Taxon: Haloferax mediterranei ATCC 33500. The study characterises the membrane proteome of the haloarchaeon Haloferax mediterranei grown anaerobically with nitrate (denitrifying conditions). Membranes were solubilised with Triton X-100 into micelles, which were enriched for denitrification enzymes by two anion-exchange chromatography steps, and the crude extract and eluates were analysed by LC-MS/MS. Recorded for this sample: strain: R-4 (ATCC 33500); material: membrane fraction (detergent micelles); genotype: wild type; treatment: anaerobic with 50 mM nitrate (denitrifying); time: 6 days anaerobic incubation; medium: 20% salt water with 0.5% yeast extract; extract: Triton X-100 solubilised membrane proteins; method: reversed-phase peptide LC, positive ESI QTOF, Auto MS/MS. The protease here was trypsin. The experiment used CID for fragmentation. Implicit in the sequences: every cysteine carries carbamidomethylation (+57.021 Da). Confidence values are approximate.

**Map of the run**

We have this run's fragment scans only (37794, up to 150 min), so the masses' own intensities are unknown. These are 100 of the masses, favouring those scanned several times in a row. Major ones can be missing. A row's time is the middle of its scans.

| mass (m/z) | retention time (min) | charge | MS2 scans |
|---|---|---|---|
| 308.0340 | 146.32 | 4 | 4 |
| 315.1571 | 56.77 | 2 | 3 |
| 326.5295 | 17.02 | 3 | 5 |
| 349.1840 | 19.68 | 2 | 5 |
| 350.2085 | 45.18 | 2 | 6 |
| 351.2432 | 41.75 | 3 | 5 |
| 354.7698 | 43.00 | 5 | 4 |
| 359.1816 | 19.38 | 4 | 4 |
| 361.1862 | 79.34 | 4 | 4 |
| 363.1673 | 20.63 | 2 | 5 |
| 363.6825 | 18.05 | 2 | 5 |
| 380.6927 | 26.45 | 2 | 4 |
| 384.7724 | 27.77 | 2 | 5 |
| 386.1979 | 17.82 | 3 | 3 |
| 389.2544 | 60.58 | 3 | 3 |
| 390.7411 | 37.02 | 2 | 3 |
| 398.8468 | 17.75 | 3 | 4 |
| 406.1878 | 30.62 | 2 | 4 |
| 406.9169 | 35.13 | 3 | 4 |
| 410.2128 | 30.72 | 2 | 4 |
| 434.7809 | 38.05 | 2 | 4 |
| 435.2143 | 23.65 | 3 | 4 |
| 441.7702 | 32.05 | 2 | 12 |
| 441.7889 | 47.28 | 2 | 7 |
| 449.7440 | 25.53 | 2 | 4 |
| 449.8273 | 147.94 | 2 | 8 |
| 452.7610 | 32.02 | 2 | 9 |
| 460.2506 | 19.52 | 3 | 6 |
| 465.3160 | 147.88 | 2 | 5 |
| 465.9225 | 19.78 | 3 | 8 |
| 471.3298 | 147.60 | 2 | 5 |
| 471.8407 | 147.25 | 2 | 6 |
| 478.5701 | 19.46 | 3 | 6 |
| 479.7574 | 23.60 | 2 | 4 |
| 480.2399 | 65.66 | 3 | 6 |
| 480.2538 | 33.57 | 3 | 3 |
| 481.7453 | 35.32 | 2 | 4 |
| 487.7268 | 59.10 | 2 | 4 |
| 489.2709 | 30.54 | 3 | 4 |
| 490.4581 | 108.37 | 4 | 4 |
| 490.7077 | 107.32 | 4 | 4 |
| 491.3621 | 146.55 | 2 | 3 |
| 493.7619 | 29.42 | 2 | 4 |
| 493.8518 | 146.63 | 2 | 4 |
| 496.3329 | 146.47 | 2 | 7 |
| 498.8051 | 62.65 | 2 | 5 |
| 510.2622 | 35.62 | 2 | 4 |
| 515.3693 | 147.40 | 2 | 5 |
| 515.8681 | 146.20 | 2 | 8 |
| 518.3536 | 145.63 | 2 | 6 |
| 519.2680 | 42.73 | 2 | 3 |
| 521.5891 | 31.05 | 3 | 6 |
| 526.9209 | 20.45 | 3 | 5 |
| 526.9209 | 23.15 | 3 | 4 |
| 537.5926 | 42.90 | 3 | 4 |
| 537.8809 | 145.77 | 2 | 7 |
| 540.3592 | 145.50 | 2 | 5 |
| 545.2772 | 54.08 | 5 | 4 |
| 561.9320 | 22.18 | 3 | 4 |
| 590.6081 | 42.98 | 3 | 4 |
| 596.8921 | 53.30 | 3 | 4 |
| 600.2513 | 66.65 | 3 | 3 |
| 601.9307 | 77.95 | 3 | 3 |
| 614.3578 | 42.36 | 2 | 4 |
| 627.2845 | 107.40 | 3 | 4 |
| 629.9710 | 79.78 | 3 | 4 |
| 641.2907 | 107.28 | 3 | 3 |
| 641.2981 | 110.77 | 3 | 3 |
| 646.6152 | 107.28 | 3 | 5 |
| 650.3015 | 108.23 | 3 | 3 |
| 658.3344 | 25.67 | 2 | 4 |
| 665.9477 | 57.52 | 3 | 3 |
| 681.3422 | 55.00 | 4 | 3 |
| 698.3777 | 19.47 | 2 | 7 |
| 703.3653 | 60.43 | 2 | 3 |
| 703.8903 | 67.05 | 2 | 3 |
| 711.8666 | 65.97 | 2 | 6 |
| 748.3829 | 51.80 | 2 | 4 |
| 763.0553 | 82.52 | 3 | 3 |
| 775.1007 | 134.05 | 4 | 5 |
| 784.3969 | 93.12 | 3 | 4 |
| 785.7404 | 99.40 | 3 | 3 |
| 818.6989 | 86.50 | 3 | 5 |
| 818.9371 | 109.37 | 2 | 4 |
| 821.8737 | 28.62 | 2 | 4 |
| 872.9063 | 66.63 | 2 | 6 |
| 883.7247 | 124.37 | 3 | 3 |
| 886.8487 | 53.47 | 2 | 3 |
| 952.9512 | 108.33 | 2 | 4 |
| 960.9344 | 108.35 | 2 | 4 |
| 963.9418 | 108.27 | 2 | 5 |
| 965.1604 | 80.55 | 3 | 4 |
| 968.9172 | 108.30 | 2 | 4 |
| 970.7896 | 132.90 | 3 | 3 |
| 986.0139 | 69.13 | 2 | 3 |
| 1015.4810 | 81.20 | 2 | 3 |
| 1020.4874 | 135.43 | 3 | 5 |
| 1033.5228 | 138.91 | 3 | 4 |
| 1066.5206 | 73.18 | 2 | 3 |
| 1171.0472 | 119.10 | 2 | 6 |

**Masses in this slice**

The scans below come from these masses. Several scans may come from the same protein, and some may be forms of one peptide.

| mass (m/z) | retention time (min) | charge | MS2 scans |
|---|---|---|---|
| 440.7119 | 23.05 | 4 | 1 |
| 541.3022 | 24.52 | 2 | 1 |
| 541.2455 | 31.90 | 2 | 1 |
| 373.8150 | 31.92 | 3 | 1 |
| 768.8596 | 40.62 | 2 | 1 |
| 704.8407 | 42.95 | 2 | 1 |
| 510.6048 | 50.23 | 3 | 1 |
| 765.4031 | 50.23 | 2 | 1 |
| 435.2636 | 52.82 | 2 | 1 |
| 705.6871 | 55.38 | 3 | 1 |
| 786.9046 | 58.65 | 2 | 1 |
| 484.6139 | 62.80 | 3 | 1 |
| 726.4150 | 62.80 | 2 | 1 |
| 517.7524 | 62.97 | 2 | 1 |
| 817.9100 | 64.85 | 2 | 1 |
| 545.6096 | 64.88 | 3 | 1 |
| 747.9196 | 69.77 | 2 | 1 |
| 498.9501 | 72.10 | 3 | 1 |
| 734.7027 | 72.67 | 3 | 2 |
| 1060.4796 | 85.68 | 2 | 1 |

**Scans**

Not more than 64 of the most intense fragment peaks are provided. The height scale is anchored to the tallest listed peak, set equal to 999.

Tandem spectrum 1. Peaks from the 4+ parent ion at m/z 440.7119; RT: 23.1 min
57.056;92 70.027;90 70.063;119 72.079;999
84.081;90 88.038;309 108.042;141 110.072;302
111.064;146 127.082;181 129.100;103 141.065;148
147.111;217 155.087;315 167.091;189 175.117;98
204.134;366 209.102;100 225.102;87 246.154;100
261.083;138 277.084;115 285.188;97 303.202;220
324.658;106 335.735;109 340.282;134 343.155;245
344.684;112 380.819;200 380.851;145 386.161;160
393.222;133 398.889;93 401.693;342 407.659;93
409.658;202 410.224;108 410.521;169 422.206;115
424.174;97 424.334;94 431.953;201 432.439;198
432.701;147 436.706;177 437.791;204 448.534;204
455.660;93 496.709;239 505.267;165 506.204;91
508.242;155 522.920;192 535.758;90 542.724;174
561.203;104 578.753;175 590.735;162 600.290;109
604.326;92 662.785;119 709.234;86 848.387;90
Peaks accounted for:
- y_1, 147.111
- y_2, 204.134
- y_3, 303.202
- y_5, 505.267
- y_6, 604.326
- y_8, 848.387
- y_11^2, 600.290
- b_9^3, 343.155
- b_10^2, 578.753
- b_10^3, 386.161
- y_1-H2O, 129.100
- b_12-H2O^2, 662.785
- a_2, 167.091
- immonium V, 72.079
- immonium K-NH3, 84.081
- immonium D, 88.038
- immonium H, 110.072
ID: GHHNDLTHDEVSDVGK, 90%
Source protein: Dimethyl sulfoxide reductase (dmsA, I3R6N6)

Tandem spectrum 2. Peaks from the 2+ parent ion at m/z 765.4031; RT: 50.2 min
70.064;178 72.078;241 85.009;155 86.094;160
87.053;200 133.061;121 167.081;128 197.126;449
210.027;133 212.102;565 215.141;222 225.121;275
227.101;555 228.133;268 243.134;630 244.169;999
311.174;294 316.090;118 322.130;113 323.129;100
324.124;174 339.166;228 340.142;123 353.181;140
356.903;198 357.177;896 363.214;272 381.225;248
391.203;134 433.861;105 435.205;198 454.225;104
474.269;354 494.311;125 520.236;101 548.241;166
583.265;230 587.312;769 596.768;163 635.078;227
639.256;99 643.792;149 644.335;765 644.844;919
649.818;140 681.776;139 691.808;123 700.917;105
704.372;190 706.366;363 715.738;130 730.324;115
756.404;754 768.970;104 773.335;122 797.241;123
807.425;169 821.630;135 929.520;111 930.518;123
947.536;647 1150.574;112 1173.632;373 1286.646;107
Peaks accounted for:
- y_2, 244.169
- y_3, 381.225
- y_4, 494.311
- y_8, 947.536
- y_8^2, 474.269
- y_10, 1173.632
- y_10^2, 587.312
- y_11^2, 644.335
- b_2, 243.134
- b_3, 357.177
- b_4, 454.225
- b_5, 583.265
- b_11, 1286.646
- y_3-H2O, 363.214
- y_8-H2O, 929.520
- y_8-NH3, 930.518
- b_2-H2O, 225.121
- b_3-H2O, 339.166
- a_2, 215.141
- p-H2O^2, 756.404
- internal NP, 212.102
- internal PE, 227.101
- internal IN, 228.133
- internal PQLDIH, 704.372
- immonium P, 70.064
- immonium L/I, 86.094
ID: EINPEPQLDIHPK, 99%
Source protein: Dimethyl sulfoxide reductase (dmsA, I3R6N6)

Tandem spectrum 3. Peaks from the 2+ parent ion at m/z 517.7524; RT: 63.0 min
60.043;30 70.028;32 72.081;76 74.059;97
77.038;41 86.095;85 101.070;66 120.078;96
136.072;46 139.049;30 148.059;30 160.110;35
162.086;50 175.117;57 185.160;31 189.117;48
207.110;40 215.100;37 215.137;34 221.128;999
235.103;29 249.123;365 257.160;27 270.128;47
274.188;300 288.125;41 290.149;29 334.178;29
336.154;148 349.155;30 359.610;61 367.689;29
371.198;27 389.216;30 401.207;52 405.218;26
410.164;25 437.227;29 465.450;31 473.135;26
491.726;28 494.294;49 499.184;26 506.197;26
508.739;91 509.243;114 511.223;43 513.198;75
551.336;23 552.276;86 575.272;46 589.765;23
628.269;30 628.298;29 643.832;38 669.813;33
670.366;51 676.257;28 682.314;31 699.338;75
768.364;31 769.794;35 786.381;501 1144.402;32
Peaks accounted for:
- y_1, 175.117
- y_2, 274.188
- y_3, 389.216
- y_4, 552.276
- y_5, 699.338
- y_6, 786.381
- b_2, 249.123
- b_3, 336.154
- y_2-NH3, 257.160
- y_3-H2O, 371.198
- y_5-NH3, 682.314
- y_6-H2O, 768.364
- b_5-H2O, 628.269
- a_1, 74.059
- a_2, 221.128
- p-H2O^2, 508.739
- p-NH3^2, 509.243
- internal DV, 215.100
- internal SFYD, 513.198
- immonium S, 60.043
- immonium V, 72.081
- immonium F, 120.078
ID: TFSFYDVR, 99%
Source protein: Dimethyl sulfoxide reductase (dmsA, I3R6N6)

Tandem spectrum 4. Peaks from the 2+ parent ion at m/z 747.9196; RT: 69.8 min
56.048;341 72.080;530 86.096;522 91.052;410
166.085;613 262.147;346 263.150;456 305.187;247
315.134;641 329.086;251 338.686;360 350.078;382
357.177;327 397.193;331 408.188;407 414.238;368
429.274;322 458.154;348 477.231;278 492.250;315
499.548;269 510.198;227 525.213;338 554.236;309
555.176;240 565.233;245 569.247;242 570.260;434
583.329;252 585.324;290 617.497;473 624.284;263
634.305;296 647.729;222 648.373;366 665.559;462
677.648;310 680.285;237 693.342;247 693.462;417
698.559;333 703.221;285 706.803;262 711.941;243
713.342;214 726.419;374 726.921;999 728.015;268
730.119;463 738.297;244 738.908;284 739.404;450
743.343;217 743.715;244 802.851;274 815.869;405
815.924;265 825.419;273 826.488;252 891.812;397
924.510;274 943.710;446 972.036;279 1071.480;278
Peaks accounted for: none made
ID: unknown

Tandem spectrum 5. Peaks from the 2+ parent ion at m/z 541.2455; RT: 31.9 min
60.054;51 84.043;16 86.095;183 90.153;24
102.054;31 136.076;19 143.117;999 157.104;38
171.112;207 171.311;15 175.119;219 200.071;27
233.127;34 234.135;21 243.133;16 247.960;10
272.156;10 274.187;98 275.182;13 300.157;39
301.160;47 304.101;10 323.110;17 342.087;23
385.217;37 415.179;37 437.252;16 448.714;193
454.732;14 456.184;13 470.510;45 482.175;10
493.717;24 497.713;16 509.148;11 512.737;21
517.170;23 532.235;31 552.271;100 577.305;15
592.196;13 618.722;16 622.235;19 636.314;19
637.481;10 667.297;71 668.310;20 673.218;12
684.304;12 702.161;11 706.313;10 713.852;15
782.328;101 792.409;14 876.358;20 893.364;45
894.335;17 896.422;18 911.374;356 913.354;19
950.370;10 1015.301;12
Peaks accounted for:
- y_1, 175.119
- y_2, 274.187
- y_3, 437.252
- y_4, 552.271
- y_5, 667.297
- y_6, 782.328
- y_7, 911.374
- y_7^2, 456.184
- y_8^2, 512.737
- b_2, 171.112
- b_3, 300.157
- b_4, 415.179
- y_7-H2O, 893.364
- y_7-NH3, 894.335
- a_2, 143.117
- a_3, 272.156
- p-H2O^2, 532.235
- internal IE, 243.133
- internal DDDY, 509.148
- immonium L/I, 86.095
- immonium E, 102.054
- immonium Y, 136.076
ID: GIEDDDYVR, 99%
Source protein: Dimethyl sulfoxide reductase (dmsA, I3R6N6)

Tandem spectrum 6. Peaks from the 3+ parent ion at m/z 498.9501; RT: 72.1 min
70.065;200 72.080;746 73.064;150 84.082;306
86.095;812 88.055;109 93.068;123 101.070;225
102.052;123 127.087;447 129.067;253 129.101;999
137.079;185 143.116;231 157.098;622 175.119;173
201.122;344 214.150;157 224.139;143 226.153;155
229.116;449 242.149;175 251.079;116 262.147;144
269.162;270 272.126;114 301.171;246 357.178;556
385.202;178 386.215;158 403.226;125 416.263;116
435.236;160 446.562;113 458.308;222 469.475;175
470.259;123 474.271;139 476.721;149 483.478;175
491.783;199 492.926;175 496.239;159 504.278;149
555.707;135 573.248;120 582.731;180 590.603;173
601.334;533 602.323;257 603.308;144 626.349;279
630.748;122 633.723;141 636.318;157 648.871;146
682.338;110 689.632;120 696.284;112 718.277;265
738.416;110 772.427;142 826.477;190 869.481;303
Peaks accounted for:
- y_1, 175.119
- y_2, 262.147
- y_4, 504.278
- y_5, 601.334
- y_5^2, 301.171
- y_6, 772.427
- y_7, 869.481
- y_8^2, 491.783
- b_2, 157.098
- b_3, 272.126
- b_4, 385.202
- b_6, 626.349
- b_5-NH3, 496.239
- a_2, 129.101
- internal DL-CO, 201.122
- internal DL, 229.116
- internal LQ, 242.149
- internal PK[+43.0058], 269.162
- internal DLQ, 357.178
- internal DLQL, 470.259
- immonium P, 70.065
- immonium V, 72.080
- immonium L/I, 86.095
- immonium Q, 101.070
ID: GVDLQLPK[+43.0058]PIESR, 90%
Source protein: Dimethyl sulfoxide reductase (dmsA, I3R6N6)

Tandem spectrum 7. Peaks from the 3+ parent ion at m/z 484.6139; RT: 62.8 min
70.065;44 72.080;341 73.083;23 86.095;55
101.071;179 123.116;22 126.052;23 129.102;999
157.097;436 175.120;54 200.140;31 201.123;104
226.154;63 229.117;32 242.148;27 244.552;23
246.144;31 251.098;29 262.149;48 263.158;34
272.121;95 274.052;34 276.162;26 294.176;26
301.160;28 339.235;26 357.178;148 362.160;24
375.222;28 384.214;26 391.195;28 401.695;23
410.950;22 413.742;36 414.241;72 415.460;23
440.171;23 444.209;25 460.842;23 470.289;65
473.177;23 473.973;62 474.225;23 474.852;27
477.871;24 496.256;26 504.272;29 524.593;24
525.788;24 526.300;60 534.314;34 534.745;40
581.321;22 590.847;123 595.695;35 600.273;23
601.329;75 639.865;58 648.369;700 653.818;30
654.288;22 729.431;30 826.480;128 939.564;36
Compared with scan 6, this peptide measures about 43.01 Da lighter. Recurring here: scan 6's b_2, b_3, y_1, y_2, y_4 and y_5. Shifted by that mass, divided by the ion's charge: that scan's y_6 to 729.431, y_7 to 826.480, y_8^2 to 470.289.
Peaks accounted for:
- y_1, 175.120
- y_2, 262.149
- y_3, 391.195
- y_4, 504.272
- y_5, 601.329
- y_6, 729.431
- y_7, 826.480
- y_7^2, 413.742
- y_8, 939.564
- y_8^2, 470.289
- y_9^2, 534.314
- y_10^2, 590.847
- y_11^2, 648.369
- b_2, 157.097
- b_3, 272.121
- y_11-NH3^2, 639.865
- a_2, 129.102
- internal DL-CO, 201.123
- internal PK, 226.154
- internal DL, 229.117
- internal LQ, 242.148
- internal DLQ, 357.178
- immonium P, 70.065
- immonium V, 72.080
- immonium L/I, 86.095
- immonium Q, 101.071
- immonium V isotope, 73.083
ID: GVDLQLPKPIESR, 99%
Source protein: Dimethyl sulfoxide reductase (dmsA, I3R6N6)

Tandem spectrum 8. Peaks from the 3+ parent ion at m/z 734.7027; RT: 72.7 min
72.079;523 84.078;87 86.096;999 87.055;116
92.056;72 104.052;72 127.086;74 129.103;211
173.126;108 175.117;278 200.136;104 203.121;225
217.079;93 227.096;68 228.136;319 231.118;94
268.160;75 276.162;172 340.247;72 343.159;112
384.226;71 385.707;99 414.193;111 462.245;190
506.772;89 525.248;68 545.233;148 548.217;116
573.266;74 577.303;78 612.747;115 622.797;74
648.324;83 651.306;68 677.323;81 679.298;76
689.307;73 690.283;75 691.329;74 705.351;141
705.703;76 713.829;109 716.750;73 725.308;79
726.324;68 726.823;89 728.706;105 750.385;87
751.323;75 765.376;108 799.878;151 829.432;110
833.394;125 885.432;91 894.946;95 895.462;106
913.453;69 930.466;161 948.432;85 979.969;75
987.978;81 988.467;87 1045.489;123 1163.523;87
Peaks accounted for:
- y_1, 175.117
- y_2, 276.162
- y_3, 462.245
- y_4, 648.324
- y_5, 705.351
- y_6, 833.394
- y_7, 948.432
- y_8^2, 525.248
- y_9, 1163.523
- y_13^2, 765.376
- y_14^2, 829.432
- y_15^2, 894.946
- y_16^2, 930.466
- y_17^2, 987.978
- b_2, 228.136
- b_3, 343.159
- b_4, 414.193
- b_5, 545.233
- b_11^2, 577.303
- y_9-H2O^2, 573.266
- y_10-H2O^2, 622.797
- a_2, 200.136
- p-H2O^3, 728.706
- internal GLVN, 384.226
- immonium V, 72.079
- immonium L/I, 86.096
- immonium N, 87.055
- immonium M, 104.052
ID: LNDAMKPGLVNTDQGWWTR, 99%
Source protein: Dimethyl sulfoxide reductase (dmsA, I3R6N6)

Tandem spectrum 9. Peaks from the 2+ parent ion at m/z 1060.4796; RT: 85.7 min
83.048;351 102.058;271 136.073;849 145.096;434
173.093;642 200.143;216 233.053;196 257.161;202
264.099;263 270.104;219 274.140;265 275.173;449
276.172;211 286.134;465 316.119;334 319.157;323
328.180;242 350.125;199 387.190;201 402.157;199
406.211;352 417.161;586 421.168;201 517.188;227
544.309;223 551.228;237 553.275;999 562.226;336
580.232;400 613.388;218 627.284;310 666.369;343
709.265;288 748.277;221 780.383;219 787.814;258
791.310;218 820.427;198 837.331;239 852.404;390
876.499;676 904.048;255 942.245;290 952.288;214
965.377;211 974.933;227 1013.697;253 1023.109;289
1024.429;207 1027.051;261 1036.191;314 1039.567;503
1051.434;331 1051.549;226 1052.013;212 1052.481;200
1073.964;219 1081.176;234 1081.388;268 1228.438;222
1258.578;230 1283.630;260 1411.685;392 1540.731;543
Peaks accounted for:
- y_2, 275.173
- y_3, 406.211
- y_4, 553.275
- y_5, 666.369
- y_7, 876.499
- y_8, 1039.567
- y_10, 1283.630
- y_12, 1411.685
- y_13, 1540.731
- y_14^2, 852.404
- b_2, 173.093
- b_4, 417.161
- b_5, 580.232
- b_6, 709.265
- b_8, 837.331
- b_10, 1081.388
- y_2-H2O, 257.161
- b_7-H2O, 748.277
- a_2, 145.096
- a_3, 274.140
- internal YEGA, 421.168
- immonium Y, 136.073
ID: TAEDYEGADEYPLIFMQK, 99%
Source protein: Dimethyl sulfoxide reductase (dmsA, I3R6N6)

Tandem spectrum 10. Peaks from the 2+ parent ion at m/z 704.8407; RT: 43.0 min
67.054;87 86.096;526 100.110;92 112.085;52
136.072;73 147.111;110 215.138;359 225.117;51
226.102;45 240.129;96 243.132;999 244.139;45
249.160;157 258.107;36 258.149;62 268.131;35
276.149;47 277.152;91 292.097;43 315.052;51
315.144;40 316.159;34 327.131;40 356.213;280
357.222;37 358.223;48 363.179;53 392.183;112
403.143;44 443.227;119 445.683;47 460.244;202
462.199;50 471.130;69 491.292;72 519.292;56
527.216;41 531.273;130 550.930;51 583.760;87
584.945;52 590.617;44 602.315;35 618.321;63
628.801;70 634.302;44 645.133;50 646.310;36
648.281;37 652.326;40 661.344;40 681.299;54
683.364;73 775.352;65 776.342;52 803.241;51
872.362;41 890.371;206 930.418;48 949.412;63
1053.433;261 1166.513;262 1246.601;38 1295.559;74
Peaks accounted for:
- y_1, 147.111
- y_2, 276.149
- y_3, 363.179
- y_4, 460.244
- y_5, 531.273
- y_6, 646.310
- y_7, 775.352
- y_8, 890.371
- y_8^2, 445.683
- y_9, 1053.433
- y_9^2, 527.216
- y_10, 1166.513
- y_10^2, 583.760
- y_11, 1295.559
- y_11^2, 648.281
- b_2, 243.132
- b_3, 356.213
- b_5, 634.302
- b_8, 949.412
- y_2-H2O, 258.149
- y_6-NH3^2, 315.144
- y_8-H2O, 872.362
- a_2, 215.138
- internal LY-CO, 249.160
- internal LY, 277.152
- immonium L/I, 86.096
- immonium Y, 136.072
ID: IELYDEDAPSEK, 90%
Source protein: Dimethyl sulfoxide reductase (dmsA, I3R6N6)

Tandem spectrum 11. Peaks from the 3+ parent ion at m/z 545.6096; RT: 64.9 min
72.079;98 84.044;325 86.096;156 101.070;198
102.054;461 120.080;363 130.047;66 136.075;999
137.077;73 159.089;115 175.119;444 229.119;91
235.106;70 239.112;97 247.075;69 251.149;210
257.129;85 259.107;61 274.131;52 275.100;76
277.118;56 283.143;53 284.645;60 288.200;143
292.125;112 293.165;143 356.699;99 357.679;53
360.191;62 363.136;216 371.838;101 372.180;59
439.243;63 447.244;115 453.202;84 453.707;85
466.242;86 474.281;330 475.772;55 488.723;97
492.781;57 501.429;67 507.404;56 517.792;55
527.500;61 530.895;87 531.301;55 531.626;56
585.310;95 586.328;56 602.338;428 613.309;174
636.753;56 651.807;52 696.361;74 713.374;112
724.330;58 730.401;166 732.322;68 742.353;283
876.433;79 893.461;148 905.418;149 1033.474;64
Peaks accounted for:
- y_1, 175.119
- y_2, 288.200
- y_3, 474.281
- y_4, 602.338
- y_5, 730.401
- y_6, 893.461
- b_2, 251.149
- b_4, 466.242
- b_5, 613.309
- b_6, 742.353
- b_7, 905.418
- b_8, 1033.474
- y_4-NH3, 585.310
- y_4-NH3^2, 293.165
- y_5-NH3, 713.374
- y_6-NH3, 876.433
- b_6-H2O, 724.330
- internal FE-H2O, 259.107
- internal FE, 277.118
- immonium E-H2O, 84.044
- immonium L/I, 86.096
- immonium Q, 101.070
- immonium E, 102.054
- immonium F, 120.080
- immonium Y, 136.075
- immonium W, 159.089
- immonium Y isotope, 137.077
ID: LHSQFEYQQWIR, 99%
Source protein: Dimethyl sulfoxide reductase (dmsA, I3R6N6)

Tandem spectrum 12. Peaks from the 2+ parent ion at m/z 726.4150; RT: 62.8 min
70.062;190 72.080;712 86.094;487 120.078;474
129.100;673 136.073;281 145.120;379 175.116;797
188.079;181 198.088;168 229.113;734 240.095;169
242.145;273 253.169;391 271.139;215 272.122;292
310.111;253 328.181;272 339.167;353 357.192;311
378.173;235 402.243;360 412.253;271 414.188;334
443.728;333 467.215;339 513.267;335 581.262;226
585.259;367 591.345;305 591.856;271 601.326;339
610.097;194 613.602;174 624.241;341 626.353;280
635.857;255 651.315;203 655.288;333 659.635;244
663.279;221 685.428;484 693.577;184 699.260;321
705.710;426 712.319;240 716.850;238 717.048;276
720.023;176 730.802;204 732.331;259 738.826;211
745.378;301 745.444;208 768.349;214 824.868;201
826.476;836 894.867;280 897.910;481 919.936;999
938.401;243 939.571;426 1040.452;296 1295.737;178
The same neutral mass as scan 7, in a different charge state and at about the same time. Recurring here: scan 7's b_3, y_1, y_5, y_7 and y_8.
Peaks accounted for:
- y_1, 175.116
- y_5, 601.326
- y_7, 826.476
- y_8, 939.571
- y_11, 1295.737
- b_3, 272.122
- b_5, 513.267
- b_6, 626.353
- a_2, 129.100
- immonium P, 70.062
- immonium V, 72.080
- immonium L/I, 86.094
ID: GVDLQLPKPIESR, 99%
Source protein: Dimethyl sulfoxide reductase (dmsA, I3R6N6)

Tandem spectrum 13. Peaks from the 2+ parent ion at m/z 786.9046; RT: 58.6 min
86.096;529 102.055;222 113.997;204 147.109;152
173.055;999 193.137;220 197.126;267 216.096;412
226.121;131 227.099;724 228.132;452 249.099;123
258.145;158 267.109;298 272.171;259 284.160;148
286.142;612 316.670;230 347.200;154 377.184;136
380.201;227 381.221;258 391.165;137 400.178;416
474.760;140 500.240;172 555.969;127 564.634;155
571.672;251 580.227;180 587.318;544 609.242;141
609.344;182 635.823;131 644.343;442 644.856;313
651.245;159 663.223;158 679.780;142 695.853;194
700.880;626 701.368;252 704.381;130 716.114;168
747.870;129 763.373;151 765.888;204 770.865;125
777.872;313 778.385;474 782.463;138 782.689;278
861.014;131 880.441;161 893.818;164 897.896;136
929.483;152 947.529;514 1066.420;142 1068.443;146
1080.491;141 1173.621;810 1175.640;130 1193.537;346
Relative to scan 2, this peptide measures about 43.00 Da heavier. Recurring here: scan 2's y_3, y_8, y_10, y_10^2 and y_11^2. Moved by the same mass: that scan's b_2 to 286.142, b_3 to 400.178.
Peaks accounted for:
- y_3, 381.221
- y_5, 609.344
- y_8, 947.529
- y_10, 1173.621
- y_10^2, 587.318
- y_11^2, 644.343
- y_12^2, 700.880
- b_1, 173.055
- b_2, 286.142
- b_3, 400.178
- y_11-NH3^2, 635.823
- b_5-NH3, 609.242
- a_2, 258.145
- p-NH3^2, 778.385
- internal IN, 228.132
- immonium L/I, 86.096
- immonium E, 102.055
ID: [+43.0058]-EINPEPQLDIHPK, 90%
Source protein: Dimethyl sulfoxide reductase (dmsA, I3R6N6)

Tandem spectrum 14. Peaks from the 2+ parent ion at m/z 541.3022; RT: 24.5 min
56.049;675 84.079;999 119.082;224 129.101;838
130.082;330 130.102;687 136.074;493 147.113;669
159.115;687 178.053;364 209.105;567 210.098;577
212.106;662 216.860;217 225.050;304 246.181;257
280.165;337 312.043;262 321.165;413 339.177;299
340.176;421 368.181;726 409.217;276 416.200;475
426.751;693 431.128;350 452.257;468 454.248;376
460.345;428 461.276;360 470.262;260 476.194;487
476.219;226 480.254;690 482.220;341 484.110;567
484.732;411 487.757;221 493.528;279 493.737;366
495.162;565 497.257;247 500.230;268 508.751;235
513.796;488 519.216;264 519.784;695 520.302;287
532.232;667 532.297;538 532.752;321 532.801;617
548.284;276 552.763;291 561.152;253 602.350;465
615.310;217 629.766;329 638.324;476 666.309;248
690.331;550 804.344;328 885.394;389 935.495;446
Peaks accounted for:
- y_1, 147.113
- y_2, 246.181
- y_6, 602.350
- y_8^2, 426.751
- b_5, 480.254
- b_7, 638.324
- b_10, 935.495
- y_1-H2O, 129.101
- b_3-H2O, 212.106
- p-H2O^2, 532.297
- p-H2O^2 isotope, 532.801
ID: GTAHLGTPTVK, 99%
Source protein: Dimethyl sulfoxide reductase (dmsA, I3R6N6)

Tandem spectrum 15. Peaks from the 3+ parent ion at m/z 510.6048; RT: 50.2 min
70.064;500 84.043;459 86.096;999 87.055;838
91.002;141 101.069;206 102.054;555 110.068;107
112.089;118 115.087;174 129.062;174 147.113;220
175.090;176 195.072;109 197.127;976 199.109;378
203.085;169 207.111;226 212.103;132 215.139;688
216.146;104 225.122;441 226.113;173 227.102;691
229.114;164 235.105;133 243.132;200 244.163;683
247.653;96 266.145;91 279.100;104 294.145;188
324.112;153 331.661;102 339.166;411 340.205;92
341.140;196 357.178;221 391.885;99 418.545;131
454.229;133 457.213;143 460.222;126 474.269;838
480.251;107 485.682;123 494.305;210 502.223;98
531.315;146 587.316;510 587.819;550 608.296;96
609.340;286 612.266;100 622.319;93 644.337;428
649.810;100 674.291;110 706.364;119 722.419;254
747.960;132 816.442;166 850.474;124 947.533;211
The same neutral mass as scan 2, at another charge and at about the same time. Recurring here: scan 2's b_3, b_4, y_2, y_4, y_8, y_8^2, y_10^2 and y_11^2.
Peaks accounted for:
- y_1, 147.113
- y_2, 244.163
- y_4, 494.305
- y_4^2, 247.653
- y_5, 609.340
- y_6, 722.419
- y_7, 850.474
- y_8, 947.533
- y_8^2, 474.269
- y_10^2, 587.316
- y_11^2, 644.337
- b_2, 243.132
- b_3, 357.178
- b_4, 454.229
- b_2-H2O, 225.122
- b_3-H2O, 339.166
- a_1, 102.054
- a_2, 215.139
- internal PE-CO, 199.109
- internal NP, 212.103
- internal PE, 227.102
- immonium P, 70.064
- immonium E-H2O, 84.043
- immonium L/I, 86.096
- immonium N, 87.055
- immonium Q, 101.069
- y_10^2 isotope, 587.819
ID: EINPEPQLDIHPK, 99%
Source protein: Dimethyl sulfoxide reductase (dmsA, I3R6N6)

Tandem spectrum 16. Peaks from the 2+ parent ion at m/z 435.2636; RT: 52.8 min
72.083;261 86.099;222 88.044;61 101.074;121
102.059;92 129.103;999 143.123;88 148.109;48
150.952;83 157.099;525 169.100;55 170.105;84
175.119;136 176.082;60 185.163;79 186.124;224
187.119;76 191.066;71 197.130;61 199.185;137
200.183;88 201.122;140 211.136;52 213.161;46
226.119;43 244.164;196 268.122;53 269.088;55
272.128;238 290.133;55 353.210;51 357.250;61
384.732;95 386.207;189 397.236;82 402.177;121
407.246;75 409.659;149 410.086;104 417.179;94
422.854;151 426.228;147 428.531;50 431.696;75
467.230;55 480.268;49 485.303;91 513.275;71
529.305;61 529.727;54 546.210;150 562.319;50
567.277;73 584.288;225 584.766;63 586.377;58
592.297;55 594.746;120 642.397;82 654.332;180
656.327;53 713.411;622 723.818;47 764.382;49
Compared with scan 7, the neutral mass is about 582.31 Da lighter. Shared peaks include scan 7's b_2 and b_3. Shifted by that mass: scan 7's y_8 to 357.250 (y_3 here).
Peaks accounted for:
- y_2, 244.164
- y_3, 357.250
- y_4, 485.303
- y_6, 713.411
- b_2, 157.099
- b_3, 272.128
- b_5, 513.275
- a_2, 129.103
- immonium V, 72.083
- immonium L/I, 86.099
ID: GVDLQLPK, 90%
Source protein: Dimethyl sulfoxide reductase (dmsA, I3R6N6)

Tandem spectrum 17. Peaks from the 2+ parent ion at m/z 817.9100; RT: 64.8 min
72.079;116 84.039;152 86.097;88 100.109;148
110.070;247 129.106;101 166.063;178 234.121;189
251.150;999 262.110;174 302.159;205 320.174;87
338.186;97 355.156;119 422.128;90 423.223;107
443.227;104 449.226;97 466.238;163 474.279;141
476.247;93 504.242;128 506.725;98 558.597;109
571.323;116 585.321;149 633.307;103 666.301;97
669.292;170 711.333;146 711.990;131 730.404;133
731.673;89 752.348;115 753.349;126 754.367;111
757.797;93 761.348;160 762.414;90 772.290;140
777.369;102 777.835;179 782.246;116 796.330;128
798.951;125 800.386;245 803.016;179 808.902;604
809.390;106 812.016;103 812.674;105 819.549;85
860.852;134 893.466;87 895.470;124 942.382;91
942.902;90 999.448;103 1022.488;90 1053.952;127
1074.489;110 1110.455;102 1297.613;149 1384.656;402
Same neutral mass as scan 11, in a different charge state and at about the same time. Recurring here: that scan's b_2, b_4, y_3, y_5 and y_6.
Peaks accounted for:
- y_3, 474.279
- y_5, 730.404
- y_6, 893.466
- y_7, 1022.488
- y_9, 1297.613
- y_10, 1384.656
- y_11^2, 761.348
- b_2, 251.150
- b_3, 338.186
- b_4, 466.238
- y_4-NH3, 585.321
- y_11-H2O^2, 752.348
- b_3-H2O, 320.174
- p-H2O^2, 808.902
- p-NH3^2, 809.390
- immonium L/I, 86.097
- immonium H, 110.070
ID: LHSQFEYQQWIR, 99%
Source protein: Dimethyl sulfoxide reductase (dmsA, I3R6N6)

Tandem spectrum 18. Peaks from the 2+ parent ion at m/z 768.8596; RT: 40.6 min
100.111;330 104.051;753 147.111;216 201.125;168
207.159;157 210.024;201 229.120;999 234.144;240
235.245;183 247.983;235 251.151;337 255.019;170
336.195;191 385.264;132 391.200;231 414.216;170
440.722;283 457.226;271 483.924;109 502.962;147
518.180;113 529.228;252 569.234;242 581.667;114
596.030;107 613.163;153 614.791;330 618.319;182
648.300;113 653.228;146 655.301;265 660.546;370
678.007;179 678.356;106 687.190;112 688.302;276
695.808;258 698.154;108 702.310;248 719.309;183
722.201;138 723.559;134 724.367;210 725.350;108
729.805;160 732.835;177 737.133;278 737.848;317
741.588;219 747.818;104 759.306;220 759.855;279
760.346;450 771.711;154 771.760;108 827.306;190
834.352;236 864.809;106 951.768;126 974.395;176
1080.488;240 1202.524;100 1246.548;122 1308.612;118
Peaks accounted for:
- y_1, 147.111
- y_2, 234.144
- y_10, 1080.488
- y_12, 1308.612
- y_13^2, 719.309
- b_2, 229.120
- b_4, 457.226
- b_9, 974.395
- b_11, 1202.524
- a_2, 201.125
- p-H2O^2, 759.855
- p-NH3^2, 760.346
ID: VEVEPAPDDIDTSK with a sodium ion in place of a proton (+21.982 Da) (unlocalised), 90%
Source protein: Dimethyl sulfoxide reductase (dmsA, I3R6N6)

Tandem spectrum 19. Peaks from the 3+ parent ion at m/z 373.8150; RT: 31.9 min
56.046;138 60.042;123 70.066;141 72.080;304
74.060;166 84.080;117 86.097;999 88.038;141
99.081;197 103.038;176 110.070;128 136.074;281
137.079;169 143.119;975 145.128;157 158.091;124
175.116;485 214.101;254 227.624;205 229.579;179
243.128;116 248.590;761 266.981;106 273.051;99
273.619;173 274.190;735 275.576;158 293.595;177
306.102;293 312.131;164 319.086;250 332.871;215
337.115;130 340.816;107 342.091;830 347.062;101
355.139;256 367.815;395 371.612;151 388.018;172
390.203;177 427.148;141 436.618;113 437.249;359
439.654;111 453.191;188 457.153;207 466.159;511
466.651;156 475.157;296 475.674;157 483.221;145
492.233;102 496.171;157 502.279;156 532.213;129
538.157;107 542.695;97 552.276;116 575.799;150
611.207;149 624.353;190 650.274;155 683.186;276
Relative to scan 5, the neutral mass is about 37.95 Da heavier. Shared peaks include that scan's y_1, y_2, y_3 and y_4. Moved by the same mass, divided by the ion's charge: scan 5's y_7^2 to 475.157.
Peaks accounted for:
- y_1, 175.116
- y_2, 274.190
- y_3, 437.249
- y_4, 552.276
- y_7^2, 475.157
- b_6, 683.186
- y_1-NH3, 158.091
- y_7-H2O^2, 466.159
- y_7-NH3^2, 466.651
- a_2, 143.119
- p-H2O^3, 367.815
- immonium V, 72.080
- immonium L/I, 86.097
- immonium D, 88.038
- immonium Y, 136.074
ID: GIEDDDYVR plus a calcium ion in place of two protons (+37.947 Da), site not determined, 90%
Source protein: Dimethyl sulfoxide reductase (dmsA, I3R6N6)

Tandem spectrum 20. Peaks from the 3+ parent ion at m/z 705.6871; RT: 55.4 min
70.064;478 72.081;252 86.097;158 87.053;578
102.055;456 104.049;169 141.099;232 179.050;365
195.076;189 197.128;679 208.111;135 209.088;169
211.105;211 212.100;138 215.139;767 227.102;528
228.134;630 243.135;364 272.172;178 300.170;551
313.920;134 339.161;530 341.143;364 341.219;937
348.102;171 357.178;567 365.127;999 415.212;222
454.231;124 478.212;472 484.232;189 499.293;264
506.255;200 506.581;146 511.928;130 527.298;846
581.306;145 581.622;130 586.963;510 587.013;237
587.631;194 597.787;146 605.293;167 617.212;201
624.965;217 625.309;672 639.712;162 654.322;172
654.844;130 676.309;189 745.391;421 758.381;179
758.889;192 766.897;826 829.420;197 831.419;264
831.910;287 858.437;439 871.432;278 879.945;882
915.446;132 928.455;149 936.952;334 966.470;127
Peaks accounted for:
- y_7, 829.420
- y_7^2, 415.212
- y_8, 966.470
- y_13^2, 766.897
- y_14^2, 831.419
- y_15^2, 879.945
- y_15^3, 586.963
- b_2, 243.135
- b_3, 357.178
- b_4, 454.231
- y_13-NH3^2, 758.381
- y_15-NH3^2, 871.432
- y_16-NH3^2, 928.455
- a_1, 102.055
- a_2, 215.139
- immonium P, 70.064
- immonium L/I, 86.097
- y_13-NH3^2 isotope, 758.889
ID: EINPEPQLDIHPK[+43.0058]DAEAR, 35%
Source protein: Dimethyl sulfoxide reductase (dmsA, I3R6N6), if the peptide is right

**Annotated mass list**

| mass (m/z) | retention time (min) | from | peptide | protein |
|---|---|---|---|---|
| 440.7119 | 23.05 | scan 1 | GHHNDLTHDEVSDVGK | dmsA |
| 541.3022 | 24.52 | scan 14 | GTAHLGTPTVK | dmsA |
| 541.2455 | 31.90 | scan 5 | GIEDDDYVR | dmsA |
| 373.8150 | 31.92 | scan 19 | GIEDDDYVR with a calcium ion in place of two protons (+37.947 Da); the site is not settled | dmsA |
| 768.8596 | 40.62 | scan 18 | VEVEPAPDDIDTSK with a sodium ion in place of a proton (+21.982 Da); the site is not settled | dmsA |
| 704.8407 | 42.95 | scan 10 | IELYDEDAPSEK | dmsA |
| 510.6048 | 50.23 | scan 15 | EINPEPQLDIHPK | dmsA |
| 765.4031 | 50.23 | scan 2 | EINPEPQLDIHPK | dmsA |
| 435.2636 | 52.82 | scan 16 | GVDLQLPK | dmsA |
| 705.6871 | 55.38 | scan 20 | EINPEPQLDIHPK[+43.0058]DAEAR (only a guess) | dmsA, if the peptide is right |
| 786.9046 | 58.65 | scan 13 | [+43.0058]-EINPEPQLDIHPK | dmsA |
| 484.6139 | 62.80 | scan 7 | GVDLQLPKPIESR | dmsA |
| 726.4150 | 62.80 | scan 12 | GVDLQLPKPIESR | dmsA |
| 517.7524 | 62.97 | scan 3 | TFSFYDVR | dmsA |
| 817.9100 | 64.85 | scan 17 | LHSQFEYQQWIR | dmsA |
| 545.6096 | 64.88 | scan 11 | LHSQFEYQQWIR | dmsA |
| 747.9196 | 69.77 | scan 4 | not assigned | - |
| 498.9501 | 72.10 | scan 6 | GVDLQLPK[+43.0058]PIESR | dmsA |
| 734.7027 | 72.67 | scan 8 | LNDAMKPGLVNTDQGWWTR | dmsA |
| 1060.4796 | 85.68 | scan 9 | TAEDYEGADEYPLIFMQK | dmsA |

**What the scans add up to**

- Scans 1, 2, 3, 5, 6, 7, 8, 9, 10, 11, 12, 13, 14, 15, 16, 17, 18 and 19: 12 peptides of Dimethyl sulfoxide reductase (dmsA, I3R6N6). These scans cover residues 628-638, 650-692, 698-722, 728-736, 750-768 and 773-810 of its 829 residues. Scan 20 may belong here too.